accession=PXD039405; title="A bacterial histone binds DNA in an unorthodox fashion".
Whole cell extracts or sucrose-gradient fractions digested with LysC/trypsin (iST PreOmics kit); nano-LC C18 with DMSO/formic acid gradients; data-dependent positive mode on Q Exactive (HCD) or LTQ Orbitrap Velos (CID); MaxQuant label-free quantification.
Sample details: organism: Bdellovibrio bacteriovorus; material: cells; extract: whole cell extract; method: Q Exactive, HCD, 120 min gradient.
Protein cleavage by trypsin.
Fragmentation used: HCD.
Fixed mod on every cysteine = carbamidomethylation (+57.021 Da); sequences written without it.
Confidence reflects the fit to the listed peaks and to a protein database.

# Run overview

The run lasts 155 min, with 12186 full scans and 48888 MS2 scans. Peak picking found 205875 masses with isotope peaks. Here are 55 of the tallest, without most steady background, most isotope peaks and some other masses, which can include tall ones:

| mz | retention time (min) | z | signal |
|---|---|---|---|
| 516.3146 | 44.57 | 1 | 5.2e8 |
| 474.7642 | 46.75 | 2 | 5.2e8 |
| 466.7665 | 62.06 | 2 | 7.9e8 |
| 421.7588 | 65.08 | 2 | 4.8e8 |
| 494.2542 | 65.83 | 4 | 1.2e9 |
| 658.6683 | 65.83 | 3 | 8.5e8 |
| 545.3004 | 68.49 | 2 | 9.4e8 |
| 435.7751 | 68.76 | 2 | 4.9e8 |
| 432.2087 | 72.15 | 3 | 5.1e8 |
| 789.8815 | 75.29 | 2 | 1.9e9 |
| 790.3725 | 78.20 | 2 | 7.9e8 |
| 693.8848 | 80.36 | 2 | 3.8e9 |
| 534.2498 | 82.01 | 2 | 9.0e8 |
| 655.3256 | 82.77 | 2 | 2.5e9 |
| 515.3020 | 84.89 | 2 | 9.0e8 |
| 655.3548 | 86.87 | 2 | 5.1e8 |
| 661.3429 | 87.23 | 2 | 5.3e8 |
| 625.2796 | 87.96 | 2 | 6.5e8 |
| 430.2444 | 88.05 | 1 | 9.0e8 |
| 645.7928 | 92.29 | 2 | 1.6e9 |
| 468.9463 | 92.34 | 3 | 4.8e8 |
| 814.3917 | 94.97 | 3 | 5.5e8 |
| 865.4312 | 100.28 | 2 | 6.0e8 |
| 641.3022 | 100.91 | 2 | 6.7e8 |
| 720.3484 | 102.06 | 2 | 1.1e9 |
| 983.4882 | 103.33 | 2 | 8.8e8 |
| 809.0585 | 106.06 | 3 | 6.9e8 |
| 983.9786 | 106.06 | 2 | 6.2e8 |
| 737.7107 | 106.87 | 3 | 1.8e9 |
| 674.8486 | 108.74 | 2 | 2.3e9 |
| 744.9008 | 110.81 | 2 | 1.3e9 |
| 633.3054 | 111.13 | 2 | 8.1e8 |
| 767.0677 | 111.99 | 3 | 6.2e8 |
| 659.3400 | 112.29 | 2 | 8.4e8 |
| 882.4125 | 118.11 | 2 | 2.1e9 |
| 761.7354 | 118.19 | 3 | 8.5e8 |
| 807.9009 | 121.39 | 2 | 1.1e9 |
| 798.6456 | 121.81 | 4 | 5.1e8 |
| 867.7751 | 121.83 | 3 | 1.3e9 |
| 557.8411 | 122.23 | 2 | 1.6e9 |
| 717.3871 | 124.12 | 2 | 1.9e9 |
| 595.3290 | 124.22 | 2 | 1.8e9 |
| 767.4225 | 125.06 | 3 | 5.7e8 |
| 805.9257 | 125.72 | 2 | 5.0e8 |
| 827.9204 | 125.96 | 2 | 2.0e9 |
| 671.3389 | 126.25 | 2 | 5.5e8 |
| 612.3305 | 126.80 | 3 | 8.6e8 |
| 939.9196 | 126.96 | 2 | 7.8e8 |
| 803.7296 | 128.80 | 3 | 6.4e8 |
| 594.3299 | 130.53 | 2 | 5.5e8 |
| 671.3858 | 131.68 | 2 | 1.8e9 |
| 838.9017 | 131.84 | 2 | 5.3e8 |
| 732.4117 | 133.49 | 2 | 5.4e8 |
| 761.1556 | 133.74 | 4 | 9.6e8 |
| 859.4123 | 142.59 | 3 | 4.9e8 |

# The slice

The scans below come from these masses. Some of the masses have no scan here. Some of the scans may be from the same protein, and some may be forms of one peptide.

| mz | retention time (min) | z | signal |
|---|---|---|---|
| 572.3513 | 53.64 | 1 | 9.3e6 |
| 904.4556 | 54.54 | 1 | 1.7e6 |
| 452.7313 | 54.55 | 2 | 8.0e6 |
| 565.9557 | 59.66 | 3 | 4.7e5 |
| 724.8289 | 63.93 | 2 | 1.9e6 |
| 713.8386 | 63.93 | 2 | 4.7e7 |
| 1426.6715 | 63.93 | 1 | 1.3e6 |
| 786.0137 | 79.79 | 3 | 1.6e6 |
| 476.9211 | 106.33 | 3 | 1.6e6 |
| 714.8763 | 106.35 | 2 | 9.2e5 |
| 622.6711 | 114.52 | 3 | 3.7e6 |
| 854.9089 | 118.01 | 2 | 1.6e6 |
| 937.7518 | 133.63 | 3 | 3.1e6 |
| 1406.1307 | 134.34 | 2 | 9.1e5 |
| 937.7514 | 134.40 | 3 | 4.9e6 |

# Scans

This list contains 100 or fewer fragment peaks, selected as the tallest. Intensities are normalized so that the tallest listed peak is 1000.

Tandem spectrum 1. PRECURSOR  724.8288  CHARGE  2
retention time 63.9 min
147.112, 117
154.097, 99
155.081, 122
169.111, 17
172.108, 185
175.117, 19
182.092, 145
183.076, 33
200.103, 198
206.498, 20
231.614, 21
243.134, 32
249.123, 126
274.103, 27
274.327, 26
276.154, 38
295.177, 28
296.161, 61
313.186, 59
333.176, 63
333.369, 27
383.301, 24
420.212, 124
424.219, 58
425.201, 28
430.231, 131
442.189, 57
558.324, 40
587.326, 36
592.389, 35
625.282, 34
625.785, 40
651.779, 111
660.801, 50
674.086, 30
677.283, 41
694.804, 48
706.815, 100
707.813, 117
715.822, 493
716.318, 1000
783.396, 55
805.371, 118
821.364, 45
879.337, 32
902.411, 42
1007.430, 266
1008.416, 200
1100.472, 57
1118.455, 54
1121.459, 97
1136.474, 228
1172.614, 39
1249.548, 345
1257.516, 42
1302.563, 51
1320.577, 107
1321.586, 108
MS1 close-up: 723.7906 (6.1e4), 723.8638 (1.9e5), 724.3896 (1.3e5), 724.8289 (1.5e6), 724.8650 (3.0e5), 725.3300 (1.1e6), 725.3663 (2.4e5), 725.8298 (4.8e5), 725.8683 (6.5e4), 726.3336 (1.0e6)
Matched peaks:
  147.11 y1
  276.15 y2
  333.18 y3
  420.21 y4
  783.40 y7
  1007.43 y9
  1136.47 y10
  1249.55 y11
  625.28 y11++
  1320.58 y12
  660.80 y12++
  200.10 b2
  313.19 b3
  1302.56 b12
  1118.46 y10-H2O
  182.09 b2-H2O
  183.08 b2-NH3
  295.18 b3-H2O
  296.16 b3-NH3
  424.22 b4-H2O
  425.20 b4-NH3
  172.11 a2
  715.82 parent-H2O++
  716.32 parent-NH3++
  243.13 int. LE
  274.10 int. SGE
  625.79 y11++ iso1
  1321.59 y12 iso1
Proposed sequence: QALESDYTVSGEK plus a sodium ion in place of a proton (+21.982 Da), site not determined [90%]

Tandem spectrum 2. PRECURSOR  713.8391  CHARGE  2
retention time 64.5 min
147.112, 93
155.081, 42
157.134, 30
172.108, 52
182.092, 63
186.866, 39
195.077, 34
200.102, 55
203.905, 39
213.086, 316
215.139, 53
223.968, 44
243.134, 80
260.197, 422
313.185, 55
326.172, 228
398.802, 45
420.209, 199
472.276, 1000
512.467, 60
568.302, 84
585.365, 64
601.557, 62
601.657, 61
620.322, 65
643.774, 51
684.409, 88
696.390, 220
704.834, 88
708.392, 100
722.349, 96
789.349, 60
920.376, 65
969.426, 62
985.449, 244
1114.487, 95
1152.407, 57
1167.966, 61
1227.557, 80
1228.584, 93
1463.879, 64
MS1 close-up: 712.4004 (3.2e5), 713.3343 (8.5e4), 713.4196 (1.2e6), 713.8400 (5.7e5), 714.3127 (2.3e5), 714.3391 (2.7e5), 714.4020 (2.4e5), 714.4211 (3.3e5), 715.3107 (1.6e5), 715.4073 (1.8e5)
Against scan 1, this peptide measures about 21.98 Da lighter. Shared peaks include scan 1's b2, b3, y1 and y4. Shifted by that mass: that scan's y9 to 985.45, y10 to 1114.49, y11 to 1227.56.
Matched peaks:
  147.11 y1
  420.21 y4
  620.32 y6
  985.45 y9
  1114.49 y10
  1227.56 y11
  200.10 b2
  313.19 b3
  182.09 b2-H2O
  172.11 a2
  704.83 parent-H2O++
Proposed sequence: QALESDYTVSGEK [99%]

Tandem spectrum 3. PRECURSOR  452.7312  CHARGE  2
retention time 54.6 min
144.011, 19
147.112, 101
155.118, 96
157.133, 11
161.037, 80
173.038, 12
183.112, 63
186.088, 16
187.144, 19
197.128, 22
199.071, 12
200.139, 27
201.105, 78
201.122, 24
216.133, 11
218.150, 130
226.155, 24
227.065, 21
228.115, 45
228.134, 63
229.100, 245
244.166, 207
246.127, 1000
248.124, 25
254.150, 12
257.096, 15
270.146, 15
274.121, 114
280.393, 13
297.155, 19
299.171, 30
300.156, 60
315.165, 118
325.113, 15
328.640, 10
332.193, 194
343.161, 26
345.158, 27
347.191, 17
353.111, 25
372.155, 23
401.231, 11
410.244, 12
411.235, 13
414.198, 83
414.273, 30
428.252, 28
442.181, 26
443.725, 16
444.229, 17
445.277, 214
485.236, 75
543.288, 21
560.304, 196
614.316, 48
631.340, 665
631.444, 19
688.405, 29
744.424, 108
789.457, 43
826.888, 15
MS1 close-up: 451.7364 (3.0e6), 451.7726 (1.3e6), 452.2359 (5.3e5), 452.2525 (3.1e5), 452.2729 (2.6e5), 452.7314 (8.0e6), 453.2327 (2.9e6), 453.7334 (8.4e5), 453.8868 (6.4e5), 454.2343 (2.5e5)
Matched peaks:
  147.11 y1
  218.15 y2
  332.19 y3
  445.28 y4
  560.30 y5
  631.34 y6
  744.42 y7
  274.12 b2
  345.16 b3
  200.14 y2-H2O
  201.12 y2-NH3
  315.17 y3-NH3
  428.25 y4-NH3
  614.32 y6-NH3
  246.13 a2
  443.73 parent-H2O++
  186.09 int. NA
  228.13 int. IN
  299.17 int. INA
  300.16 int. LAD
  343.16 int. DIN
  414.20 int. ADIN
  444.23 parent-H2O++ iso1
Proposed sequence: CLADINAK [99%]

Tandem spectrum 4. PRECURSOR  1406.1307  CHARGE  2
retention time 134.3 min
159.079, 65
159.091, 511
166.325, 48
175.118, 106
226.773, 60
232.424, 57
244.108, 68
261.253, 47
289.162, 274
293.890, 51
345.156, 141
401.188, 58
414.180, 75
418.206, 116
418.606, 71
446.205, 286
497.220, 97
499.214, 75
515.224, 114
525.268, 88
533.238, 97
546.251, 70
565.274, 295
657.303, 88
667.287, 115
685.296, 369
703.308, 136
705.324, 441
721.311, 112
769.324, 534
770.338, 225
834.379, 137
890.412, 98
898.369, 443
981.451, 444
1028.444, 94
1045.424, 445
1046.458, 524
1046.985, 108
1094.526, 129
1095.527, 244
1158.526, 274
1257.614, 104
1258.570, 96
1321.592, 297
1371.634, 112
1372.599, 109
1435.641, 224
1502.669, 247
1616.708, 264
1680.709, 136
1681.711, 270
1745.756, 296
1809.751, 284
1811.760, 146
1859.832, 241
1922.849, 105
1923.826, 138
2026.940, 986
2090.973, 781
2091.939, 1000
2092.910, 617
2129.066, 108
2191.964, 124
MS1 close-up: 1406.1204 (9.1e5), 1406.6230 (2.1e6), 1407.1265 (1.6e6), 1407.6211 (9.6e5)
Matched peaks:
  175.12 y1
  289.16 y2
  418.21 y3
  565.27 y4
  769.32 y6
  898.37 y7
  1045.42 y8
  1158.53 y9
  1321.59 y10
  1435.64 y11
  1680.71 y13
  1809.75 y14
  1922.85 y15
  2191.96 y18
  159.08 b2
  345.16 b3
  446.21 b4
  533.24 b5
  721.31 b7
  834.38 y7-CH4SO
  1094.53 y9-CH4SO
  1371.63 y11-CH4SO
  1502.67 y12-CH4SO
  1616.71 y13-CH4SO
  1745.76 y14-CH4SO
  2026.94 y17-CH4SO
  515.22 b5-H2O
  703.31 b7-H2O
  525.27 int. PALEN
  159.09 imm W
  1681.71 y13 iso1
Proposed sequence: TGWTSSTPALENMNYLFEGM(+15.99)FENR [90%]

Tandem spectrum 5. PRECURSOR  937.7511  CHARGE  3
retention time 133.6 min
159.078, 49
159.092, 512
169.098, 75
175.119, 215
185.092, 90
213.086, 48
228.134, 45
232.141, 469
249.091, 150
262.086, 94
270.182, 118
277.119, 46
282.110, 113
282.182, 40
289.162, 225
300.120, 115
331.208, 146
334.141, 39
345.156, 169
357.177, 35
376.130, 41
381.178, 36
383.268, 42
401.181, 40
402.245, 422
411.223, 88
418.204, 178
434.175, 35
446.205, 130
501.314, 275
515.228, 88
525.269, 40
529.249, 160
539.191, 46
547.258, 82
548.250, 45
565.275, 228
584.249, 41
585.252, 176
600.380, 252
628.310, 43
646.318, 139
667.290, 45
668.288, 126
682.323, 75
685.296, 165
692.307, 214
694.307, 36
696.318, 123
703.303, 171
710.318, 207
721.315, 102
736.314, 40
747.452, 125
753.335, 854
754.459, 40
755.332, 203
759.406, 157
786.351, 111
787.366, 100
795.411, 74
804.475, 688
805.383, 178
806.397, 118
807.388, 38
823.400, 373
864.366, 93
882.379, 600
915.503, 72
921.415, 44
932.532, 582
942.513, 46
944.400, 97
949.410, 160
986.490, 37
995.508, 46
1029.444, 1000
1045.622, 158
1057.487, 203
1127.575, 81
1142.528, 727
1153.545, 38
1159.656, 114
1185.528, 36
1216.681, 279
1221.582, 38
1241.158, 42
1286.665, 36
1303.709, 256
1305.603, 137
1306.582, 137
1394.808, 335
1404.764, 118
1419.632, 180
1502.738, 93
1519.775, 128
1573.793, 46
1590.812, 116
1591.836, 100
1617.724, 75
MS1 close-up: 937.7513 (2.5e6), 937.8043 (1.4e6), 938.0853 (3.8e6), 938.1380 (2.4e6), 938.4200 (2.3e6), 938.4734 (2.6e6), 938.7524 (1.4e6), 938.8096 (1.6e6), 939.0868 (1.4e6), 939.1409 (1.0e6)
Same neutral mass as scan 4, at another charge. A modification may sit on another residue here, which would move the fragments between the two sites. Shared peaks include that scan's b2, b3, b4, b7, y1, y2, y3 and y4.
Matched peaks:
  175.12 y1
  289.16 y2
  418.20 y3
  565.28 y4
  696.32 y5
  753.34 y6
  882.38 y7
  1029.44 y8
  515.23 y8++
  1142.53 y9
  1305.60 y10
  1419.63 y11
  710.32 y11++
  159.08 b2
  345.16 b3
  446.21 b4
  721.32 b7
  401.18 y3-NH3
  547.26 y4-H2O
  548.25 y4-NH3
  736.31 y6-NH3
  864.37 y7-H2O
  703.30 b7-H2O
  282.18 int. PAL
  334.14 int. FEG
  357.18 int. LEN
  376.13 int. NM(+15.99)N
  411.22 int. PALE
  525.27 int. PALEN
  539.19 int. NM(+15.99)NY
  159.09 imm W
Proposed sequence: TGWTSSTPALENM(+15.99)NYLFEGMFENR [99%]
Likely co-fragmented peptide: M(+15.99)TAGGLYIPDSVADTSGNLQGFVVAVGR (3+), giving y2 232.14, b2 249.09, y3 331.21, y4 402.25, y5 501.31, y6 600.38, y7 747.45, y8 804.48, b8 823.40, y9 932.53, y10 1045.62, y11 1159.66, y12 1216.68, b12 1221.58, y13 1303.71, y14 1404.76

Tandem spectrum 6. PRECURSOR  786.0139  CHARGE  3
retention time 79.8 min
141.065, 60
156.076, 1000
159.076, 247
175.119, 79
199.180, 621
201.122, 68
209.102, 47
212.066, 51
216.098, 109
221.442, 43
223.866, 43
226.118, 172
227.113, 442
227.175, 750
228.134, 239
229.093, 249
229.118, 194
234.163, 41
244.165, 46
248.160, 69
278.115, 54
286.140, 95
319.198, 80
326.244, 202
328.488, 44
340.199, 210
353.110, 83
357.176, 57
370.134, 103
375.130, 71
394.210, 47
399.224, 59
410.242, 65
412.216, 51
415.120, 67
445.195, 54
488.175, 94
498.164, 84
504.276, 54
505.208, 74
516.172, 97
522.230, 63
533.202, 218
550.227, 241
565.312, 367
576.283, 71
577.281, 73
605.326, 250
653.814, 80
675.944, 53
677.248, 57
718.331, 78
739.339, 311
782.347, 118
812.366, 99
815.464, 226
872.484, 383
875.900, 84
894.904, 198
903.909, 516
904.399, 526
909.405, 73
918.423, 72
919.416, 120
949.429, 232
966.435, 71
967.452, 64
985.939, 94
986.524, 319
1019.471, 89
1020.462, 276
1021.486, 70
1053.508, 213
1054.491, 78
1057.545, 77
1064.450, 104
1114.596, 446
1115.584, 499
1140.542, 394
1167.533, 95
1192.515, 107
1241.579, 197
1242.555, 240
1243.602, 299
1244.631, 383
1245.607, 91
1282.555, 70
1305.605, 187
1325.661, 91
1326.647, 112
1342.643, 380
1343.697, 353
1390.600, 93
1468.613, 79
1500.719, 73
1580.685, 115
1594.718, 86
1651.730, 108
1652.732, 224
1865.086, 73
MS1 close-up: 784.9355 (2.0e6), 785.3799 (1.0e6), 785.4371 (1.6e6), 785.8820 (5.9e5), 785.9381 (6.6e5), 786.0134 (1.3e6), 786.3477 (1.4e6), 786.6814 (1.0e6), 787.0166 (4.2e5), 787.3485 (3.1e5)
Matched peaks:
  156.08 y1
  227.11 y2
  340.20 y3
  565.31 y5
  812.37 y7
  949.43 y8
  1064.45 y9
  1192.52 y10
  1305.61 y11
  782.35 y13++
  903.91 y16++
  159.08 b2
  550.23 b5
  209.10 y2-H2O
  226.12 y4-NH3++
  894.90 y16-H2O++
  141.07 b2-H2O
  370.13 b4-NH3
  533.20 b5-NH3
  677.25 b7-NH3
  1390.60 b13-NH3
  522.23 a5
  357.18 int. IQD
  410.24 int. PQLA
  445.20 int. SVEE
Proposed sequence: GTNNYGSVEEIQDHSCPQLAH [99%]
Likely co-fragmented peptide: IIVEGANGPITNAATK (2+), giving b2 227.18, y2 248.16, y3 319.20, b3 326.24, y5 504.28, y6 605.33, y8 815.46, y9 872.48, y10 986.52

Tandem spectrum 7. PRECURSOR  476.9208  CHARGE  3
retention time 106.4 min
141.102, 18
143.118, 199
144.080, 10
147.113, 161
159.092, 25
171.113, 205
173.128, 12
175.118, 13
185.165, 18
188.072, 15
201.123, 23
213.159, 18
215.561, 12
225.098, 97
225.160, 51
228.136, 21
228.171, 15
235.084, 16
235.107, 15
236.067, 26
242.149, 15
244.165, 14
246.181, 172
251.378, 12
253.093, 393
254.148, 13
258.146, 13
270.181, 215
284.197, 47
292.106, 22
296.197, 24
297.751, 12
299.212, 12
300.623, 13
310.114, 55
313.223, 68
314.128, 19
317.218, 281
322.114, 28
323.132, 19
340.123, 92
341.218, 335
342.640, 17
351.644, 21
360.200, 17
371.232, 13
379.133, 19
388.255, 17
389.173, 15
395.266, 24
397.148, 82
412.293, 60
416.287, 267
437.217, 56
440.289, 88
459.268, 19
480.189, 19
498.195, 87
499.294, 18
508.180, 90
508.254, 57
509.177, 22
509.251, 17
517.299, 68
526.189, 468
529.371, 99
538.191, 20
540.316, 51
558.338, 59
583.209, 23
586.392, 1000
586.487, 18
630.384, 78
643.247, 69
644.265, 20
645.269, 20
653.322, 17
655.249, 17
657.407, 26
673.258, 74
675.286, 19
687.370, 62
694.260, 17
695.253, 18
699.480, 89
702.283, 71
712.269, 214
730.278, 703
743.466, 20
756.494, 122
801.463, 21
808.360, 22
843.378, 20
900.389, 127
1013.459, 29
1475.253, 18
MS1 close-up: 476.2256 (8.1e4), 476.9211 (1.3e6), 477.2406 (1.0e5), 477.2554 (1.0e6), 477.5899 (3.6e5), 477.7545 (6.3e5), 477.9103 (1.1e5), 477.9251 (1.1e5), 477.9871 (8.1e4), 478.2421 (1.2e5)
Matched peaks:
  147.11 y1
  246.18 y2
  317.22 y3
  416.29 y4
  529.37 y5
  586.39 y6
  699.48 y7
  756.49 y8
  253.09 b2
  340.12 b3
  397.15 b4
  526.19 b5
  673.26 b6
  730.28 b7
  900.39 b9
  1013.46 b10
  228.17 y2-H2O
  235.08 b2-H2O
  322.11 b3-H2O
  379.13 b4-H2O
  508.18 b5-H2O
  655.25 b6-H2O
  712.27 b7-H2O
  225.10 a2
  498.20 a5
  702.28 a7
  143.12 int. GL-CO
  171.11 int. GL
  185.17 int. LV-CO
  213.16 int. LV
  228.14 int. GLG
  270.18 int. GLV
  284.20 int. LGL
  341.22 int. GLGL
Proposed sequence: DHSGEFGLGLVAVK [99%]

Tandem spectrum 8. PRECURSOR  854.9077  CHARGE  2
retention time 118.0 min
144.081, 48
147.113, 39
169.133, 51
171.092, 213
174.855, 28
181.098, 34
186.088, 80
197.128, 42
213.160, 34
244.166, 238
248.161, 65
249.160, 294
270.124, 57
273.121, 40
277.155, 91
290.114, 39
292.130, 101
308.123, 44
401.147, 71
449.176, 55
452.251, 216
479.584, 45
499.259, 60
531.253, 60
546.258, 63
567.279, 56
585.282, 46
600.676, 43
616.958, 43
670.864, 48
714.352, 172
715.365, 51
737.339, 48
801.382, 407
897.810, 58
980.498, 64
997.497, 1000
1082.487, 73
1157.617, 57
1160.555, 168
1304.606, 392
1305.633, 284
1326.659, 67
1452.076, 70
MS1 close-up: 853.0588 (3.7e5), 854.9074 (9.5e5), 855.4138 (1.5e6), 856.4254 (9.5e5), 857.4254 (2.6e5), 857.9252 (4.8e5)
Matched peaks:
  147.11 y1
  248.16 y2
  452.25 y4
  567.28 y5
  714.35 y6
  801.38 y7
  997.50 y9
  499.26 y9++
  1160.56 y10
  1304.61 y12
  277.16 b2
  531.25 b5-H2O
  249.16 a2
  169.13 int. PV-CO
  186.09 int. QG
  197.13 int. PV
  273.12 int. QGS
  290.11 int. GSY-H2O
  292.13 int. YQ
  308.12 int. GSY
  546.26 int. PVSFD
Proposed sequence: IYQGSYPVSFDGFTK [90%]

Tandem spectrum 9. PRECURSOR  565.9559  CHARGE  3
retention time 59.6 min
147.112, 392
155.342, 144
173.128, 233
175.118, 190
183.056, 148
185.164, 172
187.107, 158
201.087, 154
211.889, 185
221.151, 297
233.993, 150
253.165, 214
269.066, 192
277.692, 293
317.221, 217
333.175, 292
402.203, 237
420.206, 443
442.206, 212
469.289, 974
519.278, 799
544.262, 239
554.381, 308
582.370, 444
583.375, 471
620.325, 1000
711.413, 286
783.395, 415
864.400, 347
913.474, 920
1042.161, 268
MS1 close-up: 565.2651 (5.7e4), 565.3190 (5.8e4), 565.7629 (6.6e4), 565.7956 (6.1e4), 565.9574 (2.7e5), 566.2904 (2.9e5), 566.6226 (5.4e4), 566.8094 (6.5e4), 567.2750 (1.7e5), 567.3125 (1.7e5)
Compared with scan 2, this peptide measures about 269.18 Da heavier. Shared peaks include that scan's y1, y4 and y6. Shifted by that mass: that scan's b2 to 469.29 (b4 here), b3 to 582.37 (b5 here).
Matched peaks:
  147.11 y1
  333.18 y3
  420.21 y4
  519.28 y5
  620.33 y6
  783.40 y7
  469.29 b4
  582.37 b5
  711.41 b6
  913.47 b8
  402.20 y4-H2O
  253.17 b2-NH3
  187.11 int. VS
Proposed sequence: LRQALESDYTVSGEK [99%]

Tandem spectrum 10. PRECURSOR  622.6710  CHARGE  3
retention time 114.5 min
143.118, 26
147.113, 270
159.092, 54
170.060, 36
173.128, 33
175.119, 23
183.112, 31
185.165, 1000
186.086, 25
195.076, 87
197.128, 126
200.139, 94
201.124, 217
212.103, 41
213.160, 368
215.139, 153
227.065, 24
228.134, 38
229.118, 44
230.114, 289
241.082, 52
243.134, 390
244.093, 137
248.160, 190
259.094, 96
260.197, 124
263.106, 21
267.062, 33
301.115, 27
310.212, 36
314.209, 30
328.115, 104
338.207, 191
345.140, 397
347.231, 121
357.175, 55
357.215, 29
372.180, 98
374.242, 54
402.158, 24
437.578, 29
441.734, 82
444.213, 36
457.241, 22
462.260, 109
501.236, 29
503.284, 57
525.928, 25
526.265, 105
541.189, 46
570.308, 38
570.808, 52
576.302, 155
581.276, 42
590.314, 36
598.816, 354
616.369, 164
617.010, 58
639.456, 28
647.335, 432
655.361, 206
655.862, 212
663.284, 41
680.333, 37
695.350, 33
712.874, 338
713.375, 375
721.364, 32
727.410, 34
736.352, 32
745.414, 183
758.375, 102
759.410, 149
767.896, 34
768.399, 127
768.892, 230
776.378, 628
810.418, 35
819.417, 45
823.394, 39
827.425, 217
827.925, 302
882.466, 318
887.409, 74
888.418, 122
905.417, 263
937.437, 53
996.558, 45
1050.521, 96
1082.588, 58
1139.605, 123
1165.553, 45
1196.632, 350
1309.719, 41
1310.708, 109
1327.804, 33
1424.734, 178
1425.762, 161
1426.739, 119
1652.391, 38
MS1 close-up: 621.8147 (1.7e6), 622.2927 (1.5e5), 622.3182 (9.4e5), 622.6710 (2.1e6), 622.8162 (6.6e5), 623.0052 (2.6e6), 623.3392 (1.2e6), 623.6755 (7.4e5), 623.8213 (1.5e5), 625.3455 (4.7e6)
Matched peaks:
  147.11 y1
  260.20 y2
  374.24 y3
  503.28 y4
  616.37 y5
  745.41 y6
  882.47 y7
  441.73 y7++
  1082.59 y9
  1139.61 y10
  570.31 y10++
  1196.63 y11
  598.82 y11++
  1309.72 y12
  655.36 y12++
  1424.73 y13
  712.87 y13++
  827.43 y15++
  213.16 b2
  314.21 b3
  727.41 b7
  357.22 y3-NH3
  590.31 y11-NH3++
  767.90 y14-H2O++
  768.40 y14-NH3++
  185.17 a2
  228.13 int. LGG
  345.14 int. TQD
  357.18 int. QDL
  372.18 int. ELE
  444.21 int. VTQD
  570.81 y10++ iso1
  655.86 y12++ iso1
  713.38 y13++ iso1
  827.93 y15++ iso1
Proposed sequence: LVTQDLGGSLHELENLK [99%]

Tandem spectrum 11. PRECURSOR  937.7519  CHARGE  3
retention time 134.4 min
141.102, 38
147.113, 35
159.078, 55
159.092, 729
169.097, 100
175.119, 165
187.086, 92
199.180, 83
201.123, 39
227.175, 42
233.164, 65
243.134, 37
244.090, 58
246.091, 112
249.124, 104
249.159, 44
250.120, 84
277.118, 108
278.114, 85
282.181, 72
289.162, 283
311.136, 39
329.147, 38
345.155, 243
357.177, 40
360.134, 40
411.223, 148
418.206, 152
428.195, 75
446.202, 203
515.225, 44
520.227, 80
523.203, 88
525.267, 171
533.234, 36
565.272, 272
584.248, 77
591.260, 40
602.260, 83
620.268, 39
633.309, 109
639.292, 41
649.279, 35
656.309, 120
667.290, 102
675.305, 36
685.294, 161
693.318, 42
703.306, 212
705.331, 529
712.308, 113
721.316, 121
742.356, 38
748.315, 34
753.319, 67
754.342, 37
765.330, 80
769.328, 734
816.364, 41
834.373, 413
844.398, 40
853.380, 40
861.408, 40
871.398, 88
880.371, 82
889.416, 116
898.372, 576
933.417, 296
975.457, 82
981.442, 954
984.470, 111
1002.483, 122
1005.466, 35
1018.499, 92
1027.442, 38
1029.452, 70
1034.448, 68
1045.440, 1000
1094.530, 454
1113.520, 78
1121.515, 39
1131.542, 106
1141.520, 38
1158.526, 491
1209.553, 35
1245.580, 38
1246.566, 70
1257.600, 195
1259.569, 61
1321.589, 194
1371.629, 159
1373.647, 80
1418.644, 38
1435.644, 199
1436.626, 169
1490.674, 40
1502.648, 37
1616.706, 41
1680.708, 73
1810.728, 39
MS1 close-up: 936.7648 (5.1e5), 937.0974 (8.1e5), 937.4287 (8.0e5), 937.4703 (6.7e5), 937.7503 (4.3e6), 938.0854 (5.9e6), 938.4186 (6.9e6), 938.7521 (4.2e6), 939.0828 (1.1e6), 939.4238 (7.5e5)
Same precursor as scan 5. A modification may sit on another residue here, which would move the fragments between the two sites. The peaks in common include scan 5's b2, b3, b4, b7, y1, y2, y3 and y4.
Matched peaks:
  175.12 y1
  289.16 y2
  418.21 y3
  565.27 y4
  712.31 y5
  769.33 y6
  898.37 y7
  1045.44 y8
  1158.53 y9
  1321.59 y10
  1435.64 y11
  1680.71 y13
  159.08 b2
  345.16 b3
  446.20 b4
  533.23 b5
  620.27 b6
  721.32 b7
  889.42 b9
  1002.48 b10
  1131.54 b11
  1245.58 b12
  1490.67 b14
  705.33 y6-CH4SO
  834.37 y7-CH4SO
  880.37 y7-H2O
  981.44 y8-CH4SO
  1027.44 y8-H2O
  1094.53 y9-CH4SO
  1371.63 y11-CH4SO
  428.20 b4-H2O
  515.23 b5-H2O
  602.26 b6-H2O
  703.31 b7-H2O
  871.40 b9-H2O
  984.47 b10-H2O
  1113.52 b11-H2O
  693.32 a7
  861.41 a9
  141.10 int. PA-CO
  169.10 int. PA
  243.13 int. LE
  246.09 int. NM
  249.12 int. FE-CO
  250.12 int. NY-CO
  277.12 int. FE
  278.11 int. NY
  282.18 int. PAL
  357.18 int. LEN
  360.13 int. NMN
  411.22 int. PALE
  525.27 int. PALEN
  656.31 int. PALENM
  159.09 imm W
Proposed sequence: TGWTSSTPALENMNYLFEGM(+15.99)FENR [99%]

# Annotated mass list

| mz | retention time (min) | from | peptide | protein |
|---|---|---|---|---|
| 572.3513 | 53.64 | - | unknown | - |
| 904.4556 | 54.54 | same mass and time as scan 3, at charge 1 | CLADINAK | Putative hydrolase (Q6MP85) |
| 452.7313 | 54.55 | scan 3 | CLADINAK | Putative hydrolase (Q6MP85) |
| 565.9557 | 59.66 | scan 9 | LRQALESDYTVSGEK | Putative hydrolase (Q6MP85) |
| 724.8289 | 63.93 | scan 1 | QALESDYTVSGEK and a sodium ion in place of a proton (+21.982 Da), position not fixed by the fragments | Putative hydrolase (Q6MP85) |
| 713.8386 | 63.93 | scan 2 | QALESDYTVSGEK | Putative hydrolase (Q6MP85) |
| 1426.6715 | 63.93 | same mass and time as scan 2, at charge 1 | QALESDYTVSGEK | Putative hydrolase (Q6MP85) |
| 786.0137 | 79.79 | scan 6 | GTNNYGSVEEIQDHSCPQLAH | CDP-diacylglycerol pyrophosphatase (A0A1Z3NBX0) |
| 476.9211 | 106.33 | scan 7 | DHSGEFGLGLVAVK | CDP-diacylglycerol pyrophosphatase (A0A1Z3NBX0) |
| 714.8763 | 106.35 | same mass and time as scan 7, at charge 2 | DHSGEFGLGLVAVK | CDP-diacylglycerol pyrophosphatase (A0A1Z3NBX0) |
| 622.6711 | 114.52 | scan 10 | LVTQDLGGSLHELENLK | Methyltransferase (Q6MQS7) |
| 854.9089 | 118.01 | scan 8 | IYQGSYPVSFDGFTK | Methyltransferase (Q6MQS7) |
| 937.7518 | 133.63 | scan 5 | TGWTSSTPALENM(+15.99)NYLFEGMFENR | Putative hydrolase (Q6MP85) |
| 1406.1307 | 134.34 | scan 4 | TGWTSSTPALENMNYLFEGM(+15.99)FENR | Putative hydrolase (Q6MP85) |
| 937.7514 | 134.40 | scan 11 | TGWTSSTPALENMNYLFEGM(+15.99)FENR | Putative hydrolase (Q6MP85) |

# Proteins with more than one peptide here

- Scans 1, 2, 3, 4, 5, 9 and 11: 4 peptides of Putative hydrolase (Bd0978, Q6MP85). These scans cover residues 158-181, 194-208 and 228-235 of its 317 residues.
- Scans 6 and 7: 2 peptides of CDP-diacylglycerol pyrophosphatase (B9G79_15770, A0A1Z3NBX0). These scans cover residues 208-221 and 239-259 of its 259 residues.
- Scans 8 and 10: 2 peptides of Methyltransferase (Bd0383, Q6MQS7). These scans cover residues 110-126 and 221-235 of its 265 residues.